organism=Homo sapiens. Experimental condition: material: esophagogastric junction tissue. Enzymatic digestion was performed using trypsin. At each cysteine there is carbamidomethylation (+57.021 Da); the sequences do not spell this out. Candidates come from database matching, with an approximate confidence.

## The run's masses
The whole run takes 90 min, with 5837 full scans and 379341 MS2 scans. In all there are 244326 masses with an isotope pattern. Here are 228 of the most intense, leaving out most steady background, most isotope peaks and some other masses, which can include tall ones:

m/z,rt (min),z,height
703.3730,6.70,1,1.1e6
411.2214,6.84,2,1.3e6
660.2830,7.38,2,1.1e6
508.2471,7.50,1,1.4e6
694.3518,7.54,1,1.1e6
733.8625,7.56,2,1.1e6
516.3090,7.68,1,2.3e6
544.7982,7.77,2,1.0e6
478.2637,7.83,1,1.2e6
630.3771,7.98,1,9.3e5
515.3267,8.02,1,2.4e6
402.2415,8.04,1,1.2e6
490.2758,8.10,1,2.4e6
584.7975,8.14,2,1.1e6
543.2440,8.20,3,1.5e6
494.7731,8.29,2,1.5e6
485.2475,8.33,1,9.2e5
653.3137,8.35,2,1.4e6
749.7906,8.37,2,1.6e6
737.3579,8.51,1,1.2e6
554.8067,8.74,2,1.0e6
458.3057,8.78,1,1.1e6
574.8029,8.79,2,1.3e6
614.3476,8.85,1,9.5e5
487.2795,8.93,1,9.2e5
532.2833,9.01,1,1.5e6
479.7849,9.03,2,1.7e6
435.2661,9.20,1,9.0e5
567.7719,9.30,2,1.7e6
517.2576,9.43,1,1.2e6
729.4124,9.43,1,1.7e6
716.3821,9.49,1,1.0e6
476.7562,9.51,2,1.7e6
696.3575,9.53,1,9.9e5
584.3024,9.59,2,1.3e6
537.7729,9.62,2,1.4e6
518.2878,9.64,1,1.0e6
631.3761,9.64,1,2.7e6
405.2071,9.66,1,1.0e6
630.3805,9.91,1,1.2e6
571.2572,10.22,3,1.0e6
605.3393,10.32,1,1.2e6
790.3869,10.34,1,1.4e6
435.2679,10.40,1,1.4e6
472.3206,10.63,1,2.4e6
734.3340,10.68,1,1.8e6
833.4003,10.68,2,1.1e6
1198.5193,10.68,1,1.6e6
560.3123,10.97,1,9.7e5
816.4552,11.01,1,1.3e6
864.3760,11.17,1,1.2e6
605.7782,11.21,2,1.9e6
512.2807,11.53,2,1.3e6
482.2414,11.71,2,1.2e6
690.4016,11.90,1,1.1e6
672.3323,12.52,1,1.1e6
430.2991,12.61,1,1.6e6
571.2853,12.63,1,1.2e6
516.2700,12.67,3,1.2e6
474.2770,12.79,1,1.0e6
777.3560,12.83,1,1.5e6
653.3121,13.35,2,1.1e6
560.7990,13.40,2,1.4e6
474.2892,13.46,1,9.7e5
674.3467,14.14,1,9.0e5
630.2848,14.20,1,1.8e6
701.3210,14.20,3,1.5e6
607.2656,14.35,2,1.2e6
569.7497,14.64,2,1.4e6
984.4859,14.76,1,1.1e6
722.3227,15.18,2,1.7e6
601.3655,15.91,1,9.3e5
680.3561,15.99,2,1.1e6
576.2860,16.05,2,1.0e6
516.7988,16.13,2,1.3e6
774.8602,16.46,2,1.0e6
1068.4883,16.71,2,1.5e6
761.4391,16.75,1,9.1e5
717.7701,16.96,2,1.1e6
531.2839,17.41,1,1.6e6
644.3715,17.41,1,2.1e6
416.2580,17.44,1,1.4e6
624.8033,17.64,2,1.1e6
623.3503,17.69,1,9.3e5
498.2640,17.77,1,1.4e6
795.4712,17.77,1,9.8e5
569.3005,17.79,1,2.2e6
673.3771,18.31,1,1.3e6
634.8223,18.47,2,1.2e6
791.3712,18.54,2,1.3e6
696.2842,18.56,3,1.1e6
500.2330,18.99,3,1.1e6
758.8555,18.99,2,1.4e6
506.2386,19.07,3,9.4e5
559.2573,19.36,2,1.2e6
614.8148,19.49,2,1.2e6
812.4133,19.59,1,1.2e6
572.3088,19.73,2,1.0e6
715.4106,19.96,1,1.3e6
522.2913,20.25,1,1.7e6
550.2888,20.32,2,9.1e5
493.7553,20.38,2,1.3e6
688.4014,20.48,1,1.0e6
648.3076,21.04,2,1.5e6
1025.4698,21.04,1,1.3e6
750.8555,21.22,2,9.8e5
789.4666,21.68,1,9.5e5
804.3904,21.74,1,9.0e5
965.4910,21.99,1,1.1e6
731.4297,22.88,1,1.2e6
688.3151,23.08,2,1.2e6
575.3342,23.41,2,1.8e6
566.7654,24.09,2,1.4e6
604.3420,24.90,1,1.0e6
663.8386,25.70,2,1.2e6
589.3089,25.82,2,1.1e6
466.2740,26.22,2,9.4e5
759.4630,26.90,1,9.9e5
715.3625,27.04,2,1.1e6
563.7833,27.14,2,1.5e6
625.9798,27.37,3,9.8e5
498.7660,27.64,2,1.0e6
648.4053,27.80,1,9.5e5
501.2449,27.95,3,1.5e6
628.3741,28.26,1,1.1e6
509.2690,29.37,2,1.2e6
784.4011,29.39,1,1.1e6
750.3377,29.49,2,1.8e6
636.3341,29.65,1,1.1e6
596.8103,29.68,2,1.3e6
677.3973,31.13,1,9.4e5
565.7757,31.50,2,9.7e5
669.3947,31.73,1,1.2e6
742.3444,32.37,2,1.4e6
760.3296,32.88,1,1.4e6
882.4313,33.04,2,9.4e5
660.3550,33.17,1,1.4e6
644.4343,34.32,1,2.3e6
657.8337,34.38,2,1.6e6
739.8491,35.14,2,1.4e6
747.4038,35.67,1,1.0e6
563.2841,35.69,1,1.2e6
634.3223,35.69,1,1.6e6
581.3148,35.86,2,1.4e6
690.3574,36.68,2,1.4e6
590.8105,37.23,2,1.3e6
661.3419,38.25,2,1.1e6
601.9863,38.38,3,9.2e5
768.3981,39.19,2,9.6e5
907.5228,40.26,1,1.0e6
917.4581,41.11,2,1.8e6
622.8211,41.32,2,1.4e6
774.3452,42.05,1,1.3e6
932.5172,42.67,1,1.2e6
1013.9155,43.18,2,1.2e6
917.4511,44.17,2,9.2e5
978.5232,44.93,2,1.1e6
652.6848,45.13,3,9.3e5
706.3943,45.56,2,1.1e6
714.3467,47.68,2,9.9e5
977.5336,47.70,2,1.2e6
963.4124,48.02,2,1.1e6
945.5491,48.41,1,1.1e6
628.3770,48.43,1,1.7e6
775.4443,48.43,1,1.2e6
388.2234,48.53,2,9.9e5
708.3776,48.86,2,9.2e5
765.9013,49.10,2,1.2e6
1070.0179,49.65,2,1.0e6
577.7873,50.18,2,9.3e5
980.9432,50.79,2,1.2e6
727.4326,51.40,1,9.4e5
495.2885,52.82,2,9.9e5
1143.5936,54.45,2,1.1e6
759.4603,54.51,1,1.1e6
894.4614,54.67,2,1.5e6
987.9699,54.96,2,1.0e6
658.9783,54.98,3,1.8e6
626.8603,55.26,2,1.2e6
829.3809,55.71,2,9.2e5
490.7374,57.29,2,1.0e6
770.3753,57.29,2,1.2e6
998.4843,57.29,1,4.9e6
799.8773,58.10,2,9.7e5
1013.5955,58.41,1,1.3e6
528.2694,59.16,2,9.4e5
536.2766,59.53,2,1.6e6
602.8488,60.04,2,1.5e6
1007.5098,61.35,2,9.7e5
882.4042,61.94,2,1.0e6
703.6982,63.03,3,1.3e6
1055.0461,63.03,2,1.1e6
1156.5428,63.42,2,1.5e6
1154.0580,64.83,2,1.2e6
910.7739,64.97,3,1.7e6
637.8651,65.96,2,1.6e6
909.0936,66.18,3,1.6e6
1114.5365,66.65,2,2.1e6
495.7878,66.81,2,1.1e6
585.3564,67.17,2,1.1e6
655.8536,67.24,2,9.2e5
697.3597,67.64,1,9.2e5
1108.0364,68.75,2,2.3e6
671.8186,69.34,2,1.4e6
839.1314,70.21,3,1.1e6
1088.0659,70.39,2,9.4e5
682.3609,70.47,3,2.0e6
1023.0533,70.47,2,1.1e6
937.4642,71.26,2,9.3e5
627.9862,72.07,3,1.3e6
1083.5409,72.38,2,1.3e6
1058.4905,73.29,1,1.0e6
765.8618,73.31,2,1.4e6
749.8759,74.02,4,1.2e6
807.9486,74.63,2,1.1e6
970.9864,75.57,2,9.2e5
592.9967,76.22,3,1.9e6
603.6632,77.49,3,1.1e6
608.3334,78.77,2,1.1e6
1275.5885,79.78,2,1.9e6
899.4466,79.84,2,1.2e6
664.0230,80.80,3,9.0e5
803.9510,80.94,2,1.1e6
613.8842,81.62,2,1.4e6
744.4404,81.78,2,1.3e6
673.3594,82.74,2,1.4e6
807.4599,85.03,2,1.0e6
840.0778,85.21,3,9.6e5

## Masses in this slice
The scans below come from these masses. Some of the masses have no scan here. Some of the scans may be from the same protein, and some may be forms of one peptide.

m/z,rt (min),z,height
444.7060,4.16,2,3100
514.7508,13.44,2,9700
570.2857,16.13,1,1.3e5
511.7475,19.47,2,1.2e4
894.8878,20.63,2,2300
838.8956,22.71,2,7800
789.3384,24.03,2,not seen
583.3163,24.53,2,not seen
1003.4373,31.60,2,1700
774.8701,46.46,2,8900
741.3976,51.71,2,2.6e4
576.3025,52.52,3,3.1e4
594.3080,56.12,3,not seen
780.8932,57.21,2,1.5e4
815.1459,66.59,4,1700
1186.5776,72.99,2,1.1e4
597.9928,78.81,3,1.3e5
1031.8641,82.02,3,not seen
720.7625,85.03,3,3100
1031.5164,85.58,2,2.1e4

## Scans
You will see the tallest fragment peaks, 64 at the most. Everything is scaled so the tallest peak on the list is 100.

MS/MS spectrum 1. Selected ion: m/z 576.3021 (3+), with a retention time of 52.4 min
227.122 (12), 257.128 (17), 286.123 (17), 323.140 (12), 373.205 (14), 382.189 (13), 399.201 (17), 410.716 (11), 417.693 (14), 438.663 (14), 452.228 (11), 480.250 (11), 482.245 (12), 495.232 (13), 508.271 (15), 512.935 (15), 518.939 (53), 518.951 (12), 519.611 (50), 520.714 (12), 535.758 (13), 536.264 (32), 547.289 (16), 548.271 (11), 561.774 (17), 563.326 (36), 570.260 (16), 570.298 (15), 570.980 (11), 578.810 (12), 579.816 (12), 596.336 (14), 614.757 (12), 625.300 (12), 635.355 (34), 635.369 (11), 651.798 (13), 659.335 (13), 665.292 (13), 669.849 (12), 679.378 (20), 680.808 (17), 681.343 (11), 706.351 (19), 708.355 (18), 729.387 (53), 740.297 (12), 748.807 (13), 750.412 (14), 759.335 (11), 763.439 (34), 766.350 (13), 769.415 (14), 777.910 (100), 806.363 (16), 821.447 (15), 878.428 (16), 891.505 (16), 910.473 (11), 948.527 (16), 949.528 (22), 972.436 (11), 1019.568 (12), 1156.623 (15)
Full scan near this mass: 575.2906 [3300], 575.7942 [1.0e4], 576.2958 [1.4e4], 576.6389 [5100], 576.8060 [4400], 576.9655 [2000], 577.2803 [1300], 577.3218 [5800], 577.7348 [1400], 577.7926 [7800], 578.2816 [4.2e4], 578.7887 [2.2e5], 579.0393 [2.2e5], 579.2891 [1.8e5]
Ions assigned:
563.326,y4+
763.439,y6+ +SL
891.505,y7+ +Q
948.527,y8+ +G
1019.568,y9+ +A
1156.623,y10+ +H
578.810,y10++
635.355,y11++ +L
729.387,y13++ +GM
777.910,y14++ +P
708.355,b7+
769.415,y14-NH3++
570.298,prec-H2O+++
286.123,int PGM
382.189,int MLH
536.264,int PGMLH
Top candidate: ATPGMLHAGQSLQIFR (confident)
From: Integrator complex subunit 11 (INTS11, Q5TA45)

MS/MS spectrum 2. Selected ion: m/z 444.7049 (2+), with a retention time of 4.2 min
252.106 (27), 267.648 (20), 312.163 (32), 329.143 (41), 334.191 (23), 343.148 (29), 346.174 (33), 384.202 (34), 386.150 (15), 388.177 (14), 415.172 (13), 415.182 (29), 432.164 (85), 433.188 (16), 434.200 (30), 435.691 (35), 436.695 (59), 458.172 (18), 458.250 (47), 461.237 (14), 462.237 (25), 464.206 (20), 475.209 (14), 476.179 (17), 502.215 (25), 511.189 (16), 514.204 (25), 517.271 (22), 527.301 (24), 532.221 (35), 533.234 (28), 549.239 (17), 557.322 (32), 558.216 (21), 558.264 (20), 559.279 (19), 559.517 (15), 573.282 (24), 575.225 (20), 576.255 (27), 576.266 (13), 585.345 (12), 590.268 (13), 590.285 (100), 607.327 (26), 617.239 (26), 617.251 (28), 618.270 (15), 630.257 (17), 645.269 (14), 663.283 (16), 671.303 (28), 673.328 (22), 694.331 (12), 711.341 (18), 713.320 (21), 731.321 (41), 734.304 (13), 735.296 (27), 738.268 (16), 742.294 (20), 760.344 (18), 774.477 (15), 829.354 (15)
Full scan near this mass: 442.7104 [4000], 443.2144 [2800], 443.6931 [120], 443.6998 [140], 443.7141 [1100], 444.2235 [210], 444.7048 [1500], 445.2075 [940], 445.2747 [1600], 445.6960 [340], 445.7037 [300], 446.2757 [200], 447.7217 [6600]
Ions assigned:
432.164,b3+ +RCD
252.106,b4++ +A
617.251,b6+ +GG
312.163,y3-NH3+
Top candidate: RCDAGGPR (leaning)
From: THUMP domain-containing protein 1 (THUMPD1, Q9NXG2), if the peptide is right

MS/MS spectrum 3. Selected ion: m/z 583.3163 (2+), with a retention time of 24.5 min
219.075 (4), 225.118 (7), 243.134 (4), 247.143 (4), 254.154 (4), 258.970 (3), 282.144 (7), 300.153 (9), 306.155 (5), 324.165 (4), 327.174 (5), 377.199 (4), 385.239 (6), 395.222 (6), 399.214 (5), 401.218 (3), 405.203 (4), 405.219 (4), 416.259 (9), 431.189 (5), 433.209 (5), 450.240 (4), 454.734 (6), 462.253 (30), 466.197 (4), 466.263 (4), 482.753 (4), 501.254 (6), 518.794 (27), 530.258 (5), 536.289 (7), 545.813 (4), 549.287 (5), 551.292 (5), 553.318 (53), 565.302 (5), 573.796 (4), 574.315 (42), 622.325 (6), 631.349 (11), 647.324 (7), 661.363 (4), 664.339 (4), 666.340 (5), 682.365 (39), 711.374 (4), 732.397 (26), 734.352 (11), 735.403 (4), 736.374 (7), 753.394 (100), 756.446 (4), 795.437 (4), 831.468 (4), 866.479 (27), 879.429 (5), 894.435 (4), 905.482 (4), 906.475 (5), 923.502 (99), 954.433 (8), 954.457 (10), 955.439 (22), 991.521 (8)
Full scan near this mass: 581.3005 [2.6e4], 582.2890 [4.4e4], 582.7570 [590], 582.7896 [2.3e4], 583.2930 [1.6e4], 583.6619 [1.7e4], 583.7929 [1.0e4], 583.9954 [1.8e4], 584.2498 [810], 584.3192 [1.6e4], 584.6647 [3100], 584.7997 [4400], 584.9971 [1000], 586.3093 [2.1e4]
Ions assigned:
416.259,y3+ +QLR
553.318,y4+ +H
682.365,y5+ +E
753.394,y6+ +A
377.199,y6++
866.479,y7+ +L
923.502,y8+ +G
462.253,y8++
518.794,y9++ +L
243.134,b2+ +EL
300.153,b3+ +G
991.521,b9+
536.289,y4-NH3+
664.339,y5-H2O+
736.374,y6-NH3+
905.482,y8-H2O+
906.475,y8-NH3+
225.118,b2-H2O+
282.144,b3-H2O+
395.222,b4-H2O+
466.263,b5-H2O+
574.315,prec-H2O++
Top candidate: ELGLAEHQLR (confident)
From: Integrator complex subunit 11 (INTS11, Q5TA45)

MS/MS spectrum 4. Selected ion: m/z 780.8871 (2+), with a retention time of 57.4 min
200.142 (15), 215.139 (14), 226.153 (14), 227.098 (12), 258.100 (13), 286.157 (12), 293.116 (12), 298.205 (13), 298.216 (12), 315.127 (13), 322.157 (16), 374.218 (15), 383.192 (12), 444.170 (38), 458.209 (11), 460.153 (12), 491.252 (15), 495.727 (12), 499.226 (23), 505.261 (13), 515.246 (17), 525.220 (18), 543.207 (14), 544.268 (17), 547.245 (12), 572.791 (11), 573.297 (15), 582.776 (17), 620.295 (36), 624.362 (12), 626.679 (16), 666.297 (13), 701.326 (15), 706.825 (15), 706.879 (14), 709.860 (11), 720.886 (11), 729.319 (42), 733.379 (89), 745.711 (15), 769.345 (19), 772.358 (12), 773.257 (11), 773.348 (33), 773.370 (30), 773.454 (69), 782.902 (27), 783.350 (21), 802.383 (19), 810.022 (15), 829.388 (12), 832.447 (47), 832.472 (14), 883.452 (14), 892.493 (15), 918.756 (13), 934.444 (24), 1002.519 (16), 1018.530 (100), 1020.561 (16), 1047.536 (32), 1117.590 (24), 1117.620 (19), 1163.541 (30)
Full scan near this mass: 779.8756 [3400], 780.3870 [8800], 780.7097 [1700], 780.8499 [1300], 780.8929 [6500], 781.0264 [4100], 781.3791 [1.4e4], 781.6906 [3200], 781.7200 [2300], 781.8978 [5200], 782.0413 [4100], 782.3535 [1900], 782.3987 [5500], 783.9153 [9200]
Ions assigned:
620.295,y6+
733.379,y7+ +L
832.447,y8+ +V
1018.530,y9+ +W
1117.590,y10+ +V
444.170,b5+
729.319,b7+ +VW
525.220,b6-H2O+
772.358,prec-NH3++
Top candidate: AGEDAVWVLDSGSVR (fairly confident)
From: Sulfhydryl oxidase 2 (QSOX2, Q6ZRP7)

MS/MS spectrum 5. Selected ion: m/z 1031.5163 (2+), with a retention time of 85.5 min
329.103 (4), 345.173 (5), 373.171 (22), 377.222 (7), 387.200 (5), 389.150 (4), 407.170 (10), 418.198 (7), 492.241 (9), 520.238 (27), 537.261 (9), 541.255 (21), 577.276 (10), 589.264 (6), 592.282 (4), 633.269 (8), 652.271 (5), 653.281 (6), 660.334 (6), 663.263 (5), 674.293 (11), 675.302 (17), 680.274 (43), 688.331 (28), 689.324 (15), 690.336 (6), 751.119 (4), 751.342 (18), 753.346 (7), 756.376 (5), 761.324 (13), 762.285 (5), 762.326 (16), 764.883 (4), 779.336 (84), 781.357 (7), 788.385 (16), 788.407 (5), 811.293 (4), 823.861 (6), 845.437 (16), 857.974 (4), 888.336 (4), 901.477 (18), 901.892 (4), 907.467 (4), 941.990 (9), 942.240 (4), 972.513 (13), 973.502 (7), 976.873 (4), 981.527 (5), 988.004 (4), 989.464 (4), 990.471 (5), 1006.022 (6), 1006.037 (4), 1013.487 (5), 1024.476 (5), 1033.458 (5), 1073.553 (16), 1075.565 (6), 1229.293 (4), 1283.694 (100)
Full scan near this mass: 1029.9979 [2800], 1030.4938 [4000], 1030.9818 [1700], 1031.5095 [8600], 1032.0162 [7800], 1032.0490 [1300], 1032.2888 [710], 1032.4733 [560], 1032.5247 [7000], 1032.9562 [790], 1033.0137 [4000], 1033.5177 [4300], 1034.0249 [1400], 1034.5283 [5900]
Ions assigned:
418.198,y3+ +DQR
675.302,y5+ +EQ
788.385,y6+ +L
901.477,y7+ +L
972.513,y8+ +A
1073.553,y9+ +T
1283.694,y11+ +PL
845.437,y14++ +FCV
373.171,b4+
520.238,b5+ +F
680.274,b6+ +C
779.336,b7+ +V
989.464,b9+ +PL
761.324,b7-H2O+
345.173,a4+
492.241,a5+
652.271,a6+
751.342,a7+
407.170,int FCV
990.471,b9+ 13C
Top candidate: DSGLFCVPLTALLEQDQR (confident)
From: Rho GTPase-activating protein 18 (ARHGAP18, Q8N392)

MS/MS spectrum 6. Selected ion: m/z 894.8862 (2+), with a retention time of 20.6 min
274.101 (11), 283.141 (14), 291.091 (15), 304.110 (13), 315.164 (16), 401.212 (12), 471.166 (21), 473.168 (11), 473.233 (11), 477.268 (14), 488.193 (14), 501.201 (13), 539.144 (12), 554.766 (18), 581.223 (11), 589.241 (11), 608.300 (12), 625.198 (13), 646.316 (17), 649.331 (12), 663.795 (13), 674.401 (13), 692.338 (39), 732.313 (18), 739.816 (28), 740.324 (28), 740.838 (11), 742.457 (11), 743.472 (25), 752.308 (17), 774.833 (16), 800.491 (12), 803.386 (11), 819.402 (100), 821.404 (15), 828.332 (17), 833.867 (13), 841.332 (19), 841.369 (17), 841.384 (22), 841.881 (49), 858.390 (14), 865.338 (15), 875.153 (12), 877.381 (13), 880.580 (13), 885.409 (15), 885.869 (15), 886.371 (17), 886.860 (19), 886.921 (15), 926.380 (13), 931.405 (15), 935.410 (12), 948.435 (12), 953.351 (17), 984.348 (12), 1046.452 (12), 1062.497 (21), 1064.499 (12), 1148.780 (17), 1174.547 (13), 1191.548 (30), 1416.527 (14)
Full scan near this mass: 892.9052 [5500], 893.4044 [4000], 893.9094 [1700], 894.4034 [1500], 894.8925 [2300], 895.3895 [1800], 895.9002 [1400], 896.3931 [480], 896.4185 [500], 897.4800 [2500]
Ions assigned:
477.268,y4+
608.300,y5+ +M
819.402,y7+ +PN
948.435,y8+ +E
1062.497,y9+ +N
739.816,y12++ +CQQ
471.166,b3+ +FYC
841.332,b6+ +QQN
931.405,y8-NH3+
581.223,b4-H2O+
953.351,b7-NH3+
283.141,a2+
885.869,prec-H2O++
886.371,prec-NH3++
740.324,y12++ 13C
Top candidate: FYCQQNEPNMTTQK (confident)
From: Zinc finger MYM-type protein 2 (ZMYM2, Q9UBW7)

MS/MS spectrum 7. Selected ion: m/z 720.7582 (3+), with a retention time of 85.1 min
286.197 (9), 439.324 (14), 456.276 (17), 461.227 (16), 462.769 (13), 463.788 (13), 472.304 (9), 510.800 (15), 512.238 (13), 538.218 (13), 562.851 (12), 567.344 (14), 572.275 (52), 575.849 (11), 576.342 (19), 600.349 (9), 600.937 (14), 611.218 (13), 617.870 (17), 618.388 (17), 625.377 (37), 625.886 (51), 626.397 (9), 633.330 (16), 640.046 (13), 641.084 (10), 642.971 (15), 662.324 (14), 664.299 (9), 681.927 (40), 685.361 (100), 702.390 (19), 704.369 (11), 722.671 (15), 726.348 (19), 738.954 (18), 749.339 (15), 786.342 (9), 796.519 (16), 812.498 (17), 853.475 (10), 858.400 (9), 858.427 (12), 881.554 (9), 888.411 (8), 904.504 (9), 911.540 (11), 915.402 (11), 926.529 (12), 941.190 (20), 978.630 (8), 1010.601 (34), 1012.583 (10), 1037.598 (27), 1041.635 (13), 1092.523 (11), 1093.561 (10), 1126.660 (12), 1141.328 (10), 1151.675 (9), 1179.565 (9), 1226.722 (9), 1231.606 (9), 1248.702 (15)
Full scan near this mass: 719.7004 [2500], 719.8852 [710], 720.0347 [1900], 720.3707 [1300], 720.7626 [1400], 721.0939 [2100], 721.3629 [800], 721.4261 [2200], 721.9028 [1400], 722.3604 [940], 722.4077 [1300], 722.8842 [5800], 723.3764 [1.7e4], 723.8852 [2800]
Ions assigned:
572.275,y5+
685.361,y6+ +L
911.540,y8+ +IL
456.276,y8++
1010.601,y9+ +V
462.769,b8++
1037.598,b9+ +L
575.849,b10++ +L
625.377,b11++ +V
681.927,b12++ +I
510.800,b9-NH3++
567.344,b10-NH3++
439.324,int LLVI
Top candidate: KQQLQALNLLVILLPDANR (fairly confident)
From: Rho GTPase-activating protein 18 (ARHGAP18, Q8N392)

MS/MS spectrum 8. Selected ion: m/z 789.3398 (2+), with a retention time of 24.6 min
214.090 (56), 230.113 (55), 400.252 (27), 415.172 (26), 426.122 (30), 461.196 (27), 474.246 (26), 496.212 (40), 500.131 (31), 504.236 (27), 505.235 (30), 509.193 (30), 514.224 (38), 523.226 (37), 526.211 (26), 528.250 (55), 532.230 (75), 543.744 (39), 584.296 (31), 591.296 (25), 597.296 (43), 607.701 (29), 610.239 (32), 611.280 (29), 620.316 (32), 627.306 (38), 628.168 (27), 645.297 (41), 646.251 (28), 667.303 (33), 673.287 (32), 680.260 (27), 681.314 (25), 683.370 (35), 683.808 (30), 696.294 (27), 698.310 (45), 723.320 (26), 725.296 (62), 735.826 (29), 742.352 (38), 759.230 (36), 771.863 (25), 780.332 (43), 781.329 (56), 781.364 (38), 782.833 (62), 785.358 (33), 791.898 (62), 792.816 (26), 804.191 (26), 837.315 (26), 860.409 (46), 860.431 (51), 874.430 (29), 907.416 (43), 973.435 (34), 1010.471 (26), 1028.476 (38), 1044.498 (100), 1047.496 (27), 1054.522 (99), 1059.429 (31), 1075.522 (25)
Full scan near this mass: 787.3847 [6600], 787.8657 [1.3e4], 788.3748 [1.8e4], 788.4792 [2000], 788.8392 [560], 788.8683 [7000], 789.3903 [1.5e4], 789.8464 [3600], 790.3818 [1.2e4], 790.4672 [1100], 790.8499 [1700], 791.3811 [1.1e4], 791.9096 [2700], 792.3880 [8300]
Ions assigned: no assignments
Top candidate: no confident match

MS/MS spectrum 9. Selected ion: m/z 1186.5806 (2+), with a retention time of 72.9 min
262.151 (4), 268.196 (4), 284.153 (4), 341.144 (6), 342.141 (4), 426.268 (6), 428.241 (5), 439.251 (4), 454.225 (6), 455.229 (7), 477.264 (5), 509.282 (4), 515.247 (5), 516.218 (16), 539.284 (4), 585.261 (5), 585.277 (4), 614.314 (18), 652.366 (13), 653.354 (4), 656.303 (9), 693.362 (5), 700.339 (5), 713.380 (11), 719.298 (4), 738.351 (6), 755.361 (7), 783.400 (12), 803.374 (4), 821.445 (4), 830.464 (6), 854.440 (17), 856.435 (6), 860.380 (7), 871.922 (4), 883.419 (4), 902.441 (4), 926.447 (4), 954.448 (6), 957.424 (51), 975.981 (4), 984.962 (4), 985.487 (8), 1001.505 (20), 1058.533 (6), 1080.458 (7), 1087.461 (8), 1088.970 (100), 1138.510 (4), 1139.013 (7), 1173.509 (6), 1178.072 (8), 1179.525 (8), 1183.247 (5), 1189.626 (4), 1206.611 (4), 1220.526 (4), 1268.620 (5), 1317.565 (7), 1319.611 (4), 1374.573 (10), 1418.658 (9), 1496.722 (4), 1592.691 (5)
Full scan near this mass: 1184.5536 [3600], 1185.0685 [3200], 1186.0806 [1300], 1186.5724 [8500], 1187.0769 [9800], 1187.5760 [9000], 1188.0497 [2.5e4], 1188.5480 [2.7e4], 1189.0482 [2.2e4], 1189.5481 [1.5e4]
Ions assigned: no assignments
Top candidate: no peptide assigned

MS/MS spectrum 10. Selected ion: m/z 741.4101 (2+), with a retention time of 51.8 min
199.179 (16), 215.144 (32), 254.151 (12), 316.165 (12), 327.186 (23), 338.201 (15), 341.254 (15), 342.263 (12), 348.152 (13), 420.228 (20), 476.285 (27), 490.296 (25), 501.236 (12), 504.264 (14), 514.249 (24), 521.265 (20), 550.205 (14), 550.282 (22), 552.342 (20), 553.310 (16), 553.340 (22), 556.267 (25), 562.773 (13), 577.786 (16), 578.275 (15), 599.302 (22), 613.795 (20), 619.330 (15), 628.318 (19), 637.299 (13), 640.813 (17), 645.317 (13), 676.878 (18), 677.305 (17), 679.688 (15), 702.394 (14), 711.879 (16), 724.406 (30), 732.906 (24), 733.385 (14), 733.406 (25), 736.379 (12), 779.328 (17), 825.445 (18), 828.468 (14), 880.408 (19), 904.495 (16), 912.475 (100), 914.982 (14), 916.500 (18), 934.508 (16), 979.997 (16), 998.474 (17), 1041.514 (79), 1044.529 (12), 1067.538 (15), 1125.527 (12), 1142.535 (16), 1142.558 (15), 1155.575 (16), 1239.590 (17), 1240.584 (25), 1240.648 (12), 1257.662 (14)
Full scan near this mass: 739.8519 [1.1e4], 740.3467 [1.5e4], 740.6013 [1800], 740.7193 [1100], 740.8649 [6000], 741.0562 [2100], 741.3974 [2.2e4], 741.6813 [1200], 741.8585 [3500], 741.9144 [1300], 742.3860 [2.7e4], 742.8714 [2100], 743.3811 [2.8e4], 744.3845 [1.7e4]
Ions assigned:
490.296,y4+
724.406,y6+ +YA
825.445,y7+ +T
912.475,y8+ +S
1041.514,y9+ +E
521.265,y9++
1142.558,y10+ +T
628.318,y11++ +I
1125.527,y10-NH3+
562.773,y10-H2O++
619.330,y11-H2O++
552.342,b5-H2O+
199.179,a2+
732.906,prec-NH3++
733.406,prec-NH3++ 13C
Top candidate: LLITESTYATTIR (confident)
From: Integrator complex subunit 11 (INTS11, Q5TA45)

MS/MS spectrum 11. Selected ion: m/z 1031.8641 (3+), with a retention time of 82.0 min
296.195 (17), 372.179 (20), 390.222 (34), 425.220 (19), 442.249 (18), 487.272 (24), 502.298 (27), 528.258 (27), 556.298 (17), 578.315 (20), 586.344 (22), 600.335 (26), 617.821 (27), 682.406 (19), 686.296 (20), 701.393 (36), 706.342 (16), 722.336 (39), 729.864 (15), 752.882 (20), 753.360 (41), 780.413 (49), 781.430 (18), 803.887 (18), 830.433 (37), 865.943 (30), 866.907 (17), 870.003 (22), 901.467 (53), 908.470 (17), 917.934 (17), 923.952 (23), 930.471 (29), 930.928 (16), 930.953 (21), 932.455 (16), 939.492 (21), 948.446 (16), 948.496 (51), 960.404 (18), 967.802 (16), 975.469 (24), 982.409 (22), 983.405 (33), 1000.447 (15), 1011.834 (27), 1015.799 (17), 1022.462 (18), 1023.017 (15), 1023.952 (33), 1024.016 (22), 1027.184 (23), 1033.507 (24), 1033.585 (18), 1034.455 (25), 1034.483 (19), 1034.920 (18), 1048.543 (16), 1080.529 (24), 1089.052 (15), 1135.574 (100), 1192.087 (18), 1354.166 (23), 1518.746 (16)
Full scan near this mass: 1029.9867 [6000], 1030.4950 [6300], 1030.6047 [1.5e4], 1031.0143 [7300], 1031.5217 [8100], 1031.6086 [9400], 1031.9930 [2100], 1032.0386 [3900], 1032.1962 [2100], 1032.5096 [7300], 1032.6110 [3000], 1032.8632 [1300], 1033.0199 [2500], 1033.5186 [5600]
Ions assigned:
502.298,y4+
701.393,y6+ +QA
830.433,y7+ +E
901.467,y8+ +A
1048.543,y9+ +F
1135.574,y10+ +S
617.821,y11++ +V
780.413,b7+
948.496,b9+ +PA
Top candidate: LIPPEETPAPETDINLEVSFAEQALNQK (fairly confident)
From: Rho GTPase-activating protein 18 (ARHGAP18, Q8N392)

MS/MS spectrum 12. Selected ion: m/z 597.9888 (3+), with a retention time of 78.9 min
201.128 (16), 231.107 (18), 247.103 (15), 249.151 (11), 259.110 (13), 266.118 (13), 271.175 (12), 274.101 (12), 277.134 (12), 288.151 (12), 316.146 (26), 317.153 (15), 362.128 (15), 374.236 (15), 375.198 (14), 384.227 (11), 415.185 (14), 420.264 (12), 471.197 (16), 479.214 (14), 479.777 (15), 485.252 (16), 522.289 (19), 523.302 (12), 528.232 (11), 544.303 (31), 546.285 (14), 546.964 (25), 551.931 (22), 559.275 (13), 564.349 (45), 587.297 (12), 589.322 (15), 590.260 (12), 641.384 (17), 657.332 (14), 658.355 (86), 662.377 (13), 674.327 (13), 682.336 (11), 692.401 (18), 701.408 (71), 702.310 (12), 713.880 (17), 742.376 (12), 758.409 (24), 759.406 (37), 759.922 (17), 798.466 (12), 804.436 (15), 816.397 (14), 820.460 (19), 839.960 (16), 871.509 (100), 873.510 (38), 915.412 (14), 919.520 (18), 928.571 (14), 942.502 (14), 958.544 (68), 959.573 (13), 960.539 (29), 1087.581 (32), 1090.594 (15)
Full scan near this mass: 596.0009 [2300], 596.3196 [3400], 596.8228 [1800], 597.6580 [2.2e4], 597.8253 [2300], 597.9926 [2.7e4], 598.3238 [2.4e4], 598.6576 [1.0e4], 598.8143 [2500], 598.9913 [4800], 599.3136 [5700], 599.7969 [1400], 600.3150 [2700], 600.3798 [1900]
Ions assigned:
564.349,y4+
701.408,y5+ +H
871.509,y7+ +GL
958.544,y8+ +S
479.777,y8++
1087.581,y9+ +E
544.303,y9++
658.355,y11++ +DL
758.409,y13++ +TV
271.175,y2-NH3+
274.101,int ESG
479.214,int YTVD
Top candidate: LYTVDLESGLHYLLR (confident)
From: Sulfhydryl oxidase 2 (QSOX2, Q6ZRP7)

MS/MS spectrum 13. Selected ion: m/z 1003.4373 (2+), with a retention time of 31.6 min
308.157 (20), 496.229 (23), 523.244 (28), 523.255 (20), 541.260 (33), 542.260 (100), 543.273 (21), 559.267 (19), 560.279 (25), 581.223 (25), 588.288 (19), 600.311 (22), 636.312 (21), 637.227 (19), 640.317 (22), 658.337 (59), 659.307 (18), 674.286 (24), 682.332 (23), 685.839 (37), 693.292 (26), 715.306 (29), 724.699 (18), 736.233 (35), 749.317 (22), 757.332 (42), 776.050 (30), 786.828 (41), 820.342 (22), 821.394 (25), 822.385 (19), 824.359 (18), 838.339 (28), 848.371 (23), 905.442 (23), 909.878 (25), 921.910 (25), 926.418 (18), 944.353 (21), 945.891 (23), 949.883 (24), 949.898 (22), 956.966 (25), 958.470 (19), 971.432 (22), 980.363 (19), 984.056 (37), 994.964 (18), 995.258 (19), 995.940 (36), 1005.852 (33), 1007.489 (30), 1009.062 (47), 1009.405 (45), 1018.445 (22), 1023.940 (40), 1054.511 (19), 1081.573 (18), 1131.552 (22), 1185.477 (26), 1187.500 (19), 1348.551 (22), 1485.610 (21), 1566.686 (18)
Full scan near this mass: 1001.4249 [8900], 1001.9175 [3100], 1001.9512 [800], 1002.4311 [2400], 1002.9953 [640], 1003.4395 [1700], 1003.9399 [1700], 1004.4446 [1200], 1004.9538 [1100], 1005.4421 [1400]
Ions assigned:
749.317,y6+
1185.477,y10+
1348.551,y11+ +Y
559.267,b6+
658.337,b7+ +V
821.394,b8+ +Y
1009.405,y8-H2O+
715.306,y12-H2O++
541.260,b6-H2O+
640.317,b7-H2O+
971.432,prec-CH4SO++
Top candidate: VGSESVVYTGDYNM(ox)TPDR (tentative)
From: Integrator complex subunit 11 (INTS11, Q5TA45), if the peptide is right

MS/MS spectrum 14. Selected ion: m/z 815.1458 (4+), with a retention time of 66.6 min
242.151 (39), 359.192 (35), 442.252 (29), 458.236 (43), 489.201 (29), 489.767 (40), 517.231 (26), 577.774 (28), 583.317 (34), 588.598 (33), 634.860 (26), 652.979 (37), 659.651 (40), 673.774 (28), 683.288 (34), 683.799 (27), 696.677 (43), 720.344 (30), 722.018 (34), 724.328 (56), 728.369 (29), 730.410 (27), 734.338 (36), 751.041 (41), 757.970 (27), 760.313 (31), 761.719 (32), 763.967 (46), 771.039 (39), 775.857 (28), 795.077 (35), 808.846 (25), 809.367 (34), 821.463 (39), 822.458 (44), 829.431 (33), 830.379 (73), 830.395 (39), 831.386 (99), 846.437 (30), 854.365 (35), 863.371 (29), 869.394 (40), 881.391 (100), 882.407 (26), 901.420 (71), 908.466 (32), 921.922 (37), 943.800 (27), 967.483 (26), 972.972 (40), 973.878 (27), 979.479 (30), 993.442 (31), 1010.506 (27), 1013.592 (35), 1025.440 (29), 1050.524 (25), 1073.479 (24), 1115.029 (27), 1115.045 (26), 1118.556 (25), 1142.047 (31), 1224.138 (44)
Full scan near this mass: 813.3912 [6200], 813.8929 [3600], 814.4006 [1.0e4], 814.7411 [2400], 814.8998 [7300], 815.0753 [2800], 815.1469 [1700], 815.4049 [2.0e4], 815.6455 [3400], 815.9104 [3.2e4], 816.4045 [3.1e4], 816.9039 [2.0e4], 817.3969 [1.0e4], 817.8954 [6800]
Ions assigned:
830.395,y8+
901.420,y9+ +A
881.391,b16++
577.774,y12-NH3++
921.922,b17-H2O++
Top candidate: DHCVQHLPDGSVTVESVLLQAAAPSEDPGTK (tentative)
From: Integrator complex subunit 11 (INTS11, Q5TA45), if the peptide is right

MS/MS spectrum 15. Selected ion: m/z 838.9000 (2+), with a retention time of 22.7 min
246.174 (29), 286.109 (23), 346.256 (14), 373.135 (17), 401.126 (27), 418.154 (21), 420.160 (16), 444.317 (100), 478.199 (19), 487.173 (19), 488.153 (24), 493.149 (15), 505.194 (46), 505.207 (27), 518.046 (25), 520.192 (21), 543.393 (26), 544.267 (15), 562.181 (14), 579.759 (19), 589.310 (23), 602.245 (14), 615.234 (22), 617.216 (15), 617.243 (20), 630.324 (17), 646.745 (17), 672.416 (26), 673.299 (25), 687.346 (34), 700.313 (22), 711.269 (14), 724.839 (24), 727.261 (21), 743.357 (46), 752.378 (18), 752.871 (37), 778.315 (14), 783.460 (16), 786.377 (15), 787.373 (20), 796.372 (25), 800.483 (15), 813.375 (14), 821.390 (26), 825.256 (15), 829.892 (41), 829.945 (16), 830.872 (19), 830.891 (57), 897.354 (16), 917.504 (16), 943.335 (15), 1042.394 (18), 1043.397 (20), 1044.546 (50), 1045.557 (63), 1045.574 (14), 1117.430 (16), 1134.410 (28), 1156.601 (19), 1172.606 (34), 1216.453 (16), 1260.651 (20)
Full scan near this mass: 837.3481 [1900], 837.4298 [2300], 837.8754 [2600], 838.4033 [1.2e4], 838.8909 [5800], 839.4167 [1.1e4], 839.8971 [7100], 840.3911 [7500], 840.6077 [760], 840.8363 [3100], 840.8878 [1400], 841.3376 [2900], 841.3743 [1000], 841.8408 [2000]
Ions assigned:
444.317,y4+
543.393,y5+ +V
672.416,y6+ +E
800.483,y7+ +Q
1044.546,y9+ +ED
1172.606,y10+ +Q
630.324,y11++ +S
687.346,y12++ +N
418.154,b4+
505.194,b5+ +S
1134.410,b10+
783.460,y7-NH3+
743.357,y13-NH3++
786.377,y14-H2O++
401.126,b4-NH3+
487.173,b5-H2O+
488.153,b5-NH3+
615.234,b6-H2O+
1216.453,b11-NH3+
829.892,prec-H2O++
373.135,int QED
1045.557,y9+ 13C
Top candidate: SSENSQEDQEVVVVK (confident)
From: Rho GTPase-activating protein 18 (ARHGAP18, Q8N392)

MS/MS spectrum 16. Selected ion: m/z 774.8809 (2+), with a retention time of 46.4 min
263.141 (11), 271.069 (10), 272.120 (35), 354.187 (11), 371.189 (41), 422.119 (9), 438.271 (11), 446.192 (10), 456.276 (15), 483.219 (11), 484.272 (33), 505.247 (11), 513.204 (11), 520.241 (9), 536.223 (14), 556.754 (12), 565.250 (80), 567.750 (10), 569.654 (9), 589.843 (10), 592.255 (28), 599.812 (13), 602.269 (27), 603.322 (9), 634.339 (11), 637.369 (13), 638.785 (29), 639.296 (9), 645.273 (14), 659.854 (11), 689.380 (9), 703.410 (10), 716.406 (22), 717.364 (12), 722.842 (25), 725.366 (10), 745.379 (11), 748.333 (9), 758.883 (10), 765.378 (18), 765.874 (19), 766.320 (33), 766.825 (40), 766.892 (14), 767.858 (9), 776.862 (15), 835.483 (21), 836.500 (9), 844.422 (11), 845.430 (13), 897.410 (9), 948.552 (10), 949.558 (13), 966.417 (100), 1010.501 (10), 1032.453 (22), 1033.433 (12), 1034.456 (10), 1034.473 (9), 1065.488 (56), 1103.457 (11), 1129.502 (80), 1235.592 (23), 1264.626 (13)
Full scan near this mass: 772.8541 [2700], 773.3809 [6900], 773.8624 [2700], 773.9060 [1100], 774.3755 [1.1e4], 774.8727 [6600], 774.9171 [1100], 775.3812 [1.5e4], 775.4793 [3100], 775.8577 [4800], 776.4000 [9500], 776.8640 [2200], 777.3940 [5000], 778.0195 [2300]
Ions assigned:
592.255,y5+
966.417,y8+ +CTL
1065.488,y9+ +V
1235.592,y11+ +GI
371.189,b4+
484.272,b5+ +I
844.422,b8+ +VCT
725.366,b7-H2O+
765.874,prec-H2O++
Top candidate: ELAGIVCTLNSEN(deam)K (tentative); or ELAGIVCTLN(deam)SENK (doubtful)
From: THUMP domain-containing protein 1 (THUMPD1, Q9NXG2), if the peptide is right

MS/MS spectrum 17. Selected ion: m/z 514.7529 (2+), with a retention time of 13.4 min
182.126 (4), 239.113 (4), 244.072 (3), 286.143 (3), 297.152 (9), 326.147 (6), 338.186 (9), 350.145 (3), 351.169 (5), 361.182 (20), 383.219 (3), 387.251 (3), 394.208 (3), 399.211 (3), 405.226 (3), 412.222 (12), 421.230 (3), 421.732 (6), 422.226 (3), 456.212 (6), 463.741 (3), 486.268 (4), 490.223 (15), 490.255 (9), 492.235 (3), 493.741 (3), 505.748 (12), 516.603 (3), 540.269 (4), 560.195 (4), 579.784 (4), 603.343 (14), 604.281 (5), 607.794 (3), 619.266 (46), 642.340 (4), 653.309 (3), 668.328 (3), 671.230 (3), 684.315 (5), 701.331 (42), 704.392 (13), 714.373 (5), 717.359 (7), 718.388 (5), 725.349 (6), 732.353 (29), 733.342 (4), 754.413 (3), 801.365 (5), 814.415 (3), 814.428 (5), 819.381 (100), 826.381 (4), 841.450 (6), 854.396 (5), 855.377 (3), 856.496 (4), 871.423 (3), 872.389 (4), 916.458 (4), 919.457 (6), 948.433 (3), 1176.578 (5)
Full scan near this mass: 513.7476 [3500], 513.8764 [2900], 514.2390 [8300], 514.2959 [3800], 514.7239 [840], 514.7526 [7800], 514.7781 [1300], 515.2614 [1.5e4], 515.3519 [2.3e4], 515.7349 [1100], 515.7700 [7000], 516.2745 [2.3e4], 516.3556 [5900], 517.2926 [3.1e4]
Ions assigned: no assignments
Top candidate: no reliable match

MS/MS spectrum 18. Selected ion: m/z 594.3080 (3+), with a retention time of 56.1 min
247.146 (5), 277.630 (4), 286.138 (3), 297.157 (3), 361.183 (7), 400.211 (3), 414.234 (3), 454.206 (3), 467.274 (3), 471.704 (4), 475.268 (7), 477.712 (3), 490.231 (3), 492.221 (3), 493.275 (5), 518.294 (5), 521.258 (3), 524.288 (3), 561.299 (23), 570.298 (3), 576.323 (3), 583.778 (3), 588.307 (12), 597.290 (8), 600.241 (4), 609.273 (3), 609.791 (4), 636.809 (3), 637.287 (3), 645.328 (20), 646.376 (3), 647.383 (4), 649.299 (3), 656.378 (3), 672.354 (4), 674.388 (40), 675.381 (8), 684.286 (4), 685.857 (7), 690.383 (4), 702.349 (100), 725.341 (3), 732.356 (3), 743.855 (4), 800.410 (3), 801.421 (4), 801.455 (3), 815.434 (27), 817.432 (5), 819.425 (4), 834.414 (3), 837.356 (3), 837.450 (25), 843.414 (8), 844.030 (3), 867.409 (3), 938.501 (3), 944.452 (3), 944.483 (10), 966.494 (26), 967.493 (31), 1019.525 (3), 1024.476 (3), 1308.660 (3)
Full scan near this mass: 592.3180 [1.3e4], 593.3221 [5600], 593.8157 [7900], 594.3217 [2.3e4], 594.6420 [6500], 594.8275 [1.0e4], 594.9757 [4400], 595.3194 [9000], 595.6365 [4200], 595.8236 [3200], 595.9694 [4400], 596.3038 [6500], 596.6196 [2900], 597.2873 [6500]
Ions assigned:
361.183,y3+ +GER
588.307,y5+ +NI
645.328,y6+ +G
702.349,y7+ +G
815.434,y8+ +I
944.483,y9+ +E
414.234,b4+
561.299,b5+ +F
674.388,b6+ +L
837.450,b7+ +Y
966.494,b8+ +E
570.298,y5-H2O+
297.157,b3-H2O+
656.378,b6-H2O+
819.425,b7-H2O+
938.501,a8+
247.146,int VF
286.138,int GEV
967.493,b8+ 13C
Top candidate: KGEVFLYEIGGNIGER (confident)
From: Rho GTPase-activating protein 18 (ARHGAP18, Q8N392)

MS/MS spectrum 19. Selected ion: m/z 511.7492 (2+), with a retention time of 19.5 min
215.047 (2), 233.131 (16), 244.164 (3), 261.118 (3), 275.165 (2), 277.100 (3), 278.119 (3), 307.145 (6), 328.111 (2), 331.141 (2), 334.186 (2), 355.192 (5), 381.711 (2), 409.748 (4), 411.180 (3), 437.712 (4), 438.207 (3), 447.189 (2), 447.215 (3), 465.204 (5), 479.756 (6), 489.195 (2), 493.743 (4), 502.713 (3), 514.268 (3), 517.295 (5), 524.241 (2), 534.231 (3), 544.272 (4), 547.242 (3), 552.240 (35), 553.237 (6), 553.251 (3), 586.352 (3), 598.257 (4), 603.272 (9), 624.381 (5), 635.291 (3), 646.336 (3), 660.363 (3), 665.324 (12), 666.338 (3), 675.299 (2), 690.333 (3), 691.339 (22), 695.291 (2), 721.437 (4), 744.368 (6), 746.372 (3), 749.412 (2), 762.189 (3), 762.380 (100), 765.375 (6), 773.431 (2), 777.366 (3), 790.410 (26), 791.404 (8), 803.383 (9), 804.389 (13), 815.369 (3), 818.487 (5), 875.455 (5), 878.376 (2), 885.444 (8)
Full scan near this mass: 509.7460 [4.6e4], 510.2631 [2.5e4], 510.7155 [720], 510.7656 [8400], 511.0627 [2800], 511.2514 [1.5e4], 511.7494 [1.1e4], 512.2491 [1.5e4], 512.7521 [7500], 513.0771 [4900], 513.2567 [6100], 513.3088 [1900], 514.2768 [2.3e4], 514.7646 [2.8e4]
Ions assigned:
307.145,y2+ +CK
465.204,y4+ +GT
552.240,y5+ +S
665.324,y6+ +I
762.380,y7+ +P
875.455,y8+ +L
534.231,y5-H2O+
744.368,y7-H2O+
233.131,a2+
355.192,int PISG
Top candidate: M(ox)LPISGTCK (confident)
From: THUMP domain-containing protein 1 (THUMPD1, Q9NXG2)

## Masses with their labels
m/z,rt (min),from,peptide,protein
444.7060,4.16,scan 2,RCDAGGPR (uncertain),"THUMPD1, if the peptide is right"
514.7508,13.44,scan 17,unassigned,-
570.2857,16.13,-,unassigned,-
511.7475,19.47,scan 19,M(ox)LPISGTCK,THUMPD1
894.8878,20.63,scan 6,FYCQQNEPNMTTQK,ZMYM2
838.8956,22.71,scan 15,SSENSQEDQEVVVVK,ARHGAP18
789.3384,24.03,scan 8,unassigned,-
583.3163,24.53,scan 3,ELGLAEHQLR,INTS11
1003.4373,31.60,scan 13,VGSESVVYTGDYNM(ox)TPDR (uncertain),"INTS11, if the peptide is right"
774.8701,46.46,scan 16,ELAGIVCTLNSEN(deam)K (only a guess),"THUMPD1, if the peptide is right"
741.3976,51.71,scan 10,LLITESTYATTIR,INTS11
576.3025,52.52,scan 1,ATPGMLHAGQSLQIFR,INTS11
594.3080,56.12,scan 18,KGEVFLYEIGGNIGER,ARHGAP18
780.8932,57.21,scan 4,AGEDAVWVLDSGSVR,QSOX2
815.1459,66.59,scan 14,DHCVQHLPDGSVTVESVLLQAAAPSEDPGTK (uncertain),"INTS11, if the peptide is right"
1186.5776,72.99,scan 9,unassigned,-
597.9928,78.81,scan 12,LYTVDLESGLHYLLR,QSOX2
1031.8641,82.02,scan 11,LIPPEETPAPETDINLEVSFAEQALNQK,ARHGAP18
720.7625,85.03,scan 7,KQQLQALNLLVILLPDANR,ARHGAP18
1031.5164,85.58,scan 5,DSGLFCVPLTALLEQDQR,ARHGAP18

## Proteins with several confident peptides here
- Scans 1, 3 and 10: 3 peptides of Integrator complex subunit 11 (INTS11, Q5TA45). These scans cover residues 199-211, 323-338 and 501-510 of its 600 residues. Scans 13 and 14 may belong here too.
- Scans 4 and 12: 2 peptides of Sulfhydryl oxidase 2 (QSOX2, Q6ZRP7). These scans cover residues 58-72 and 322-336 of its 698 residues.
- Scans 5, 7, 11, 15 and 18: 5 peptides of Rho GTPase-activating protein 18 (ARHGAP18, Q8N392). These scans cover residues 88-102, 217-244, 318-335, 433-451 and 621-636 of its 663 residues.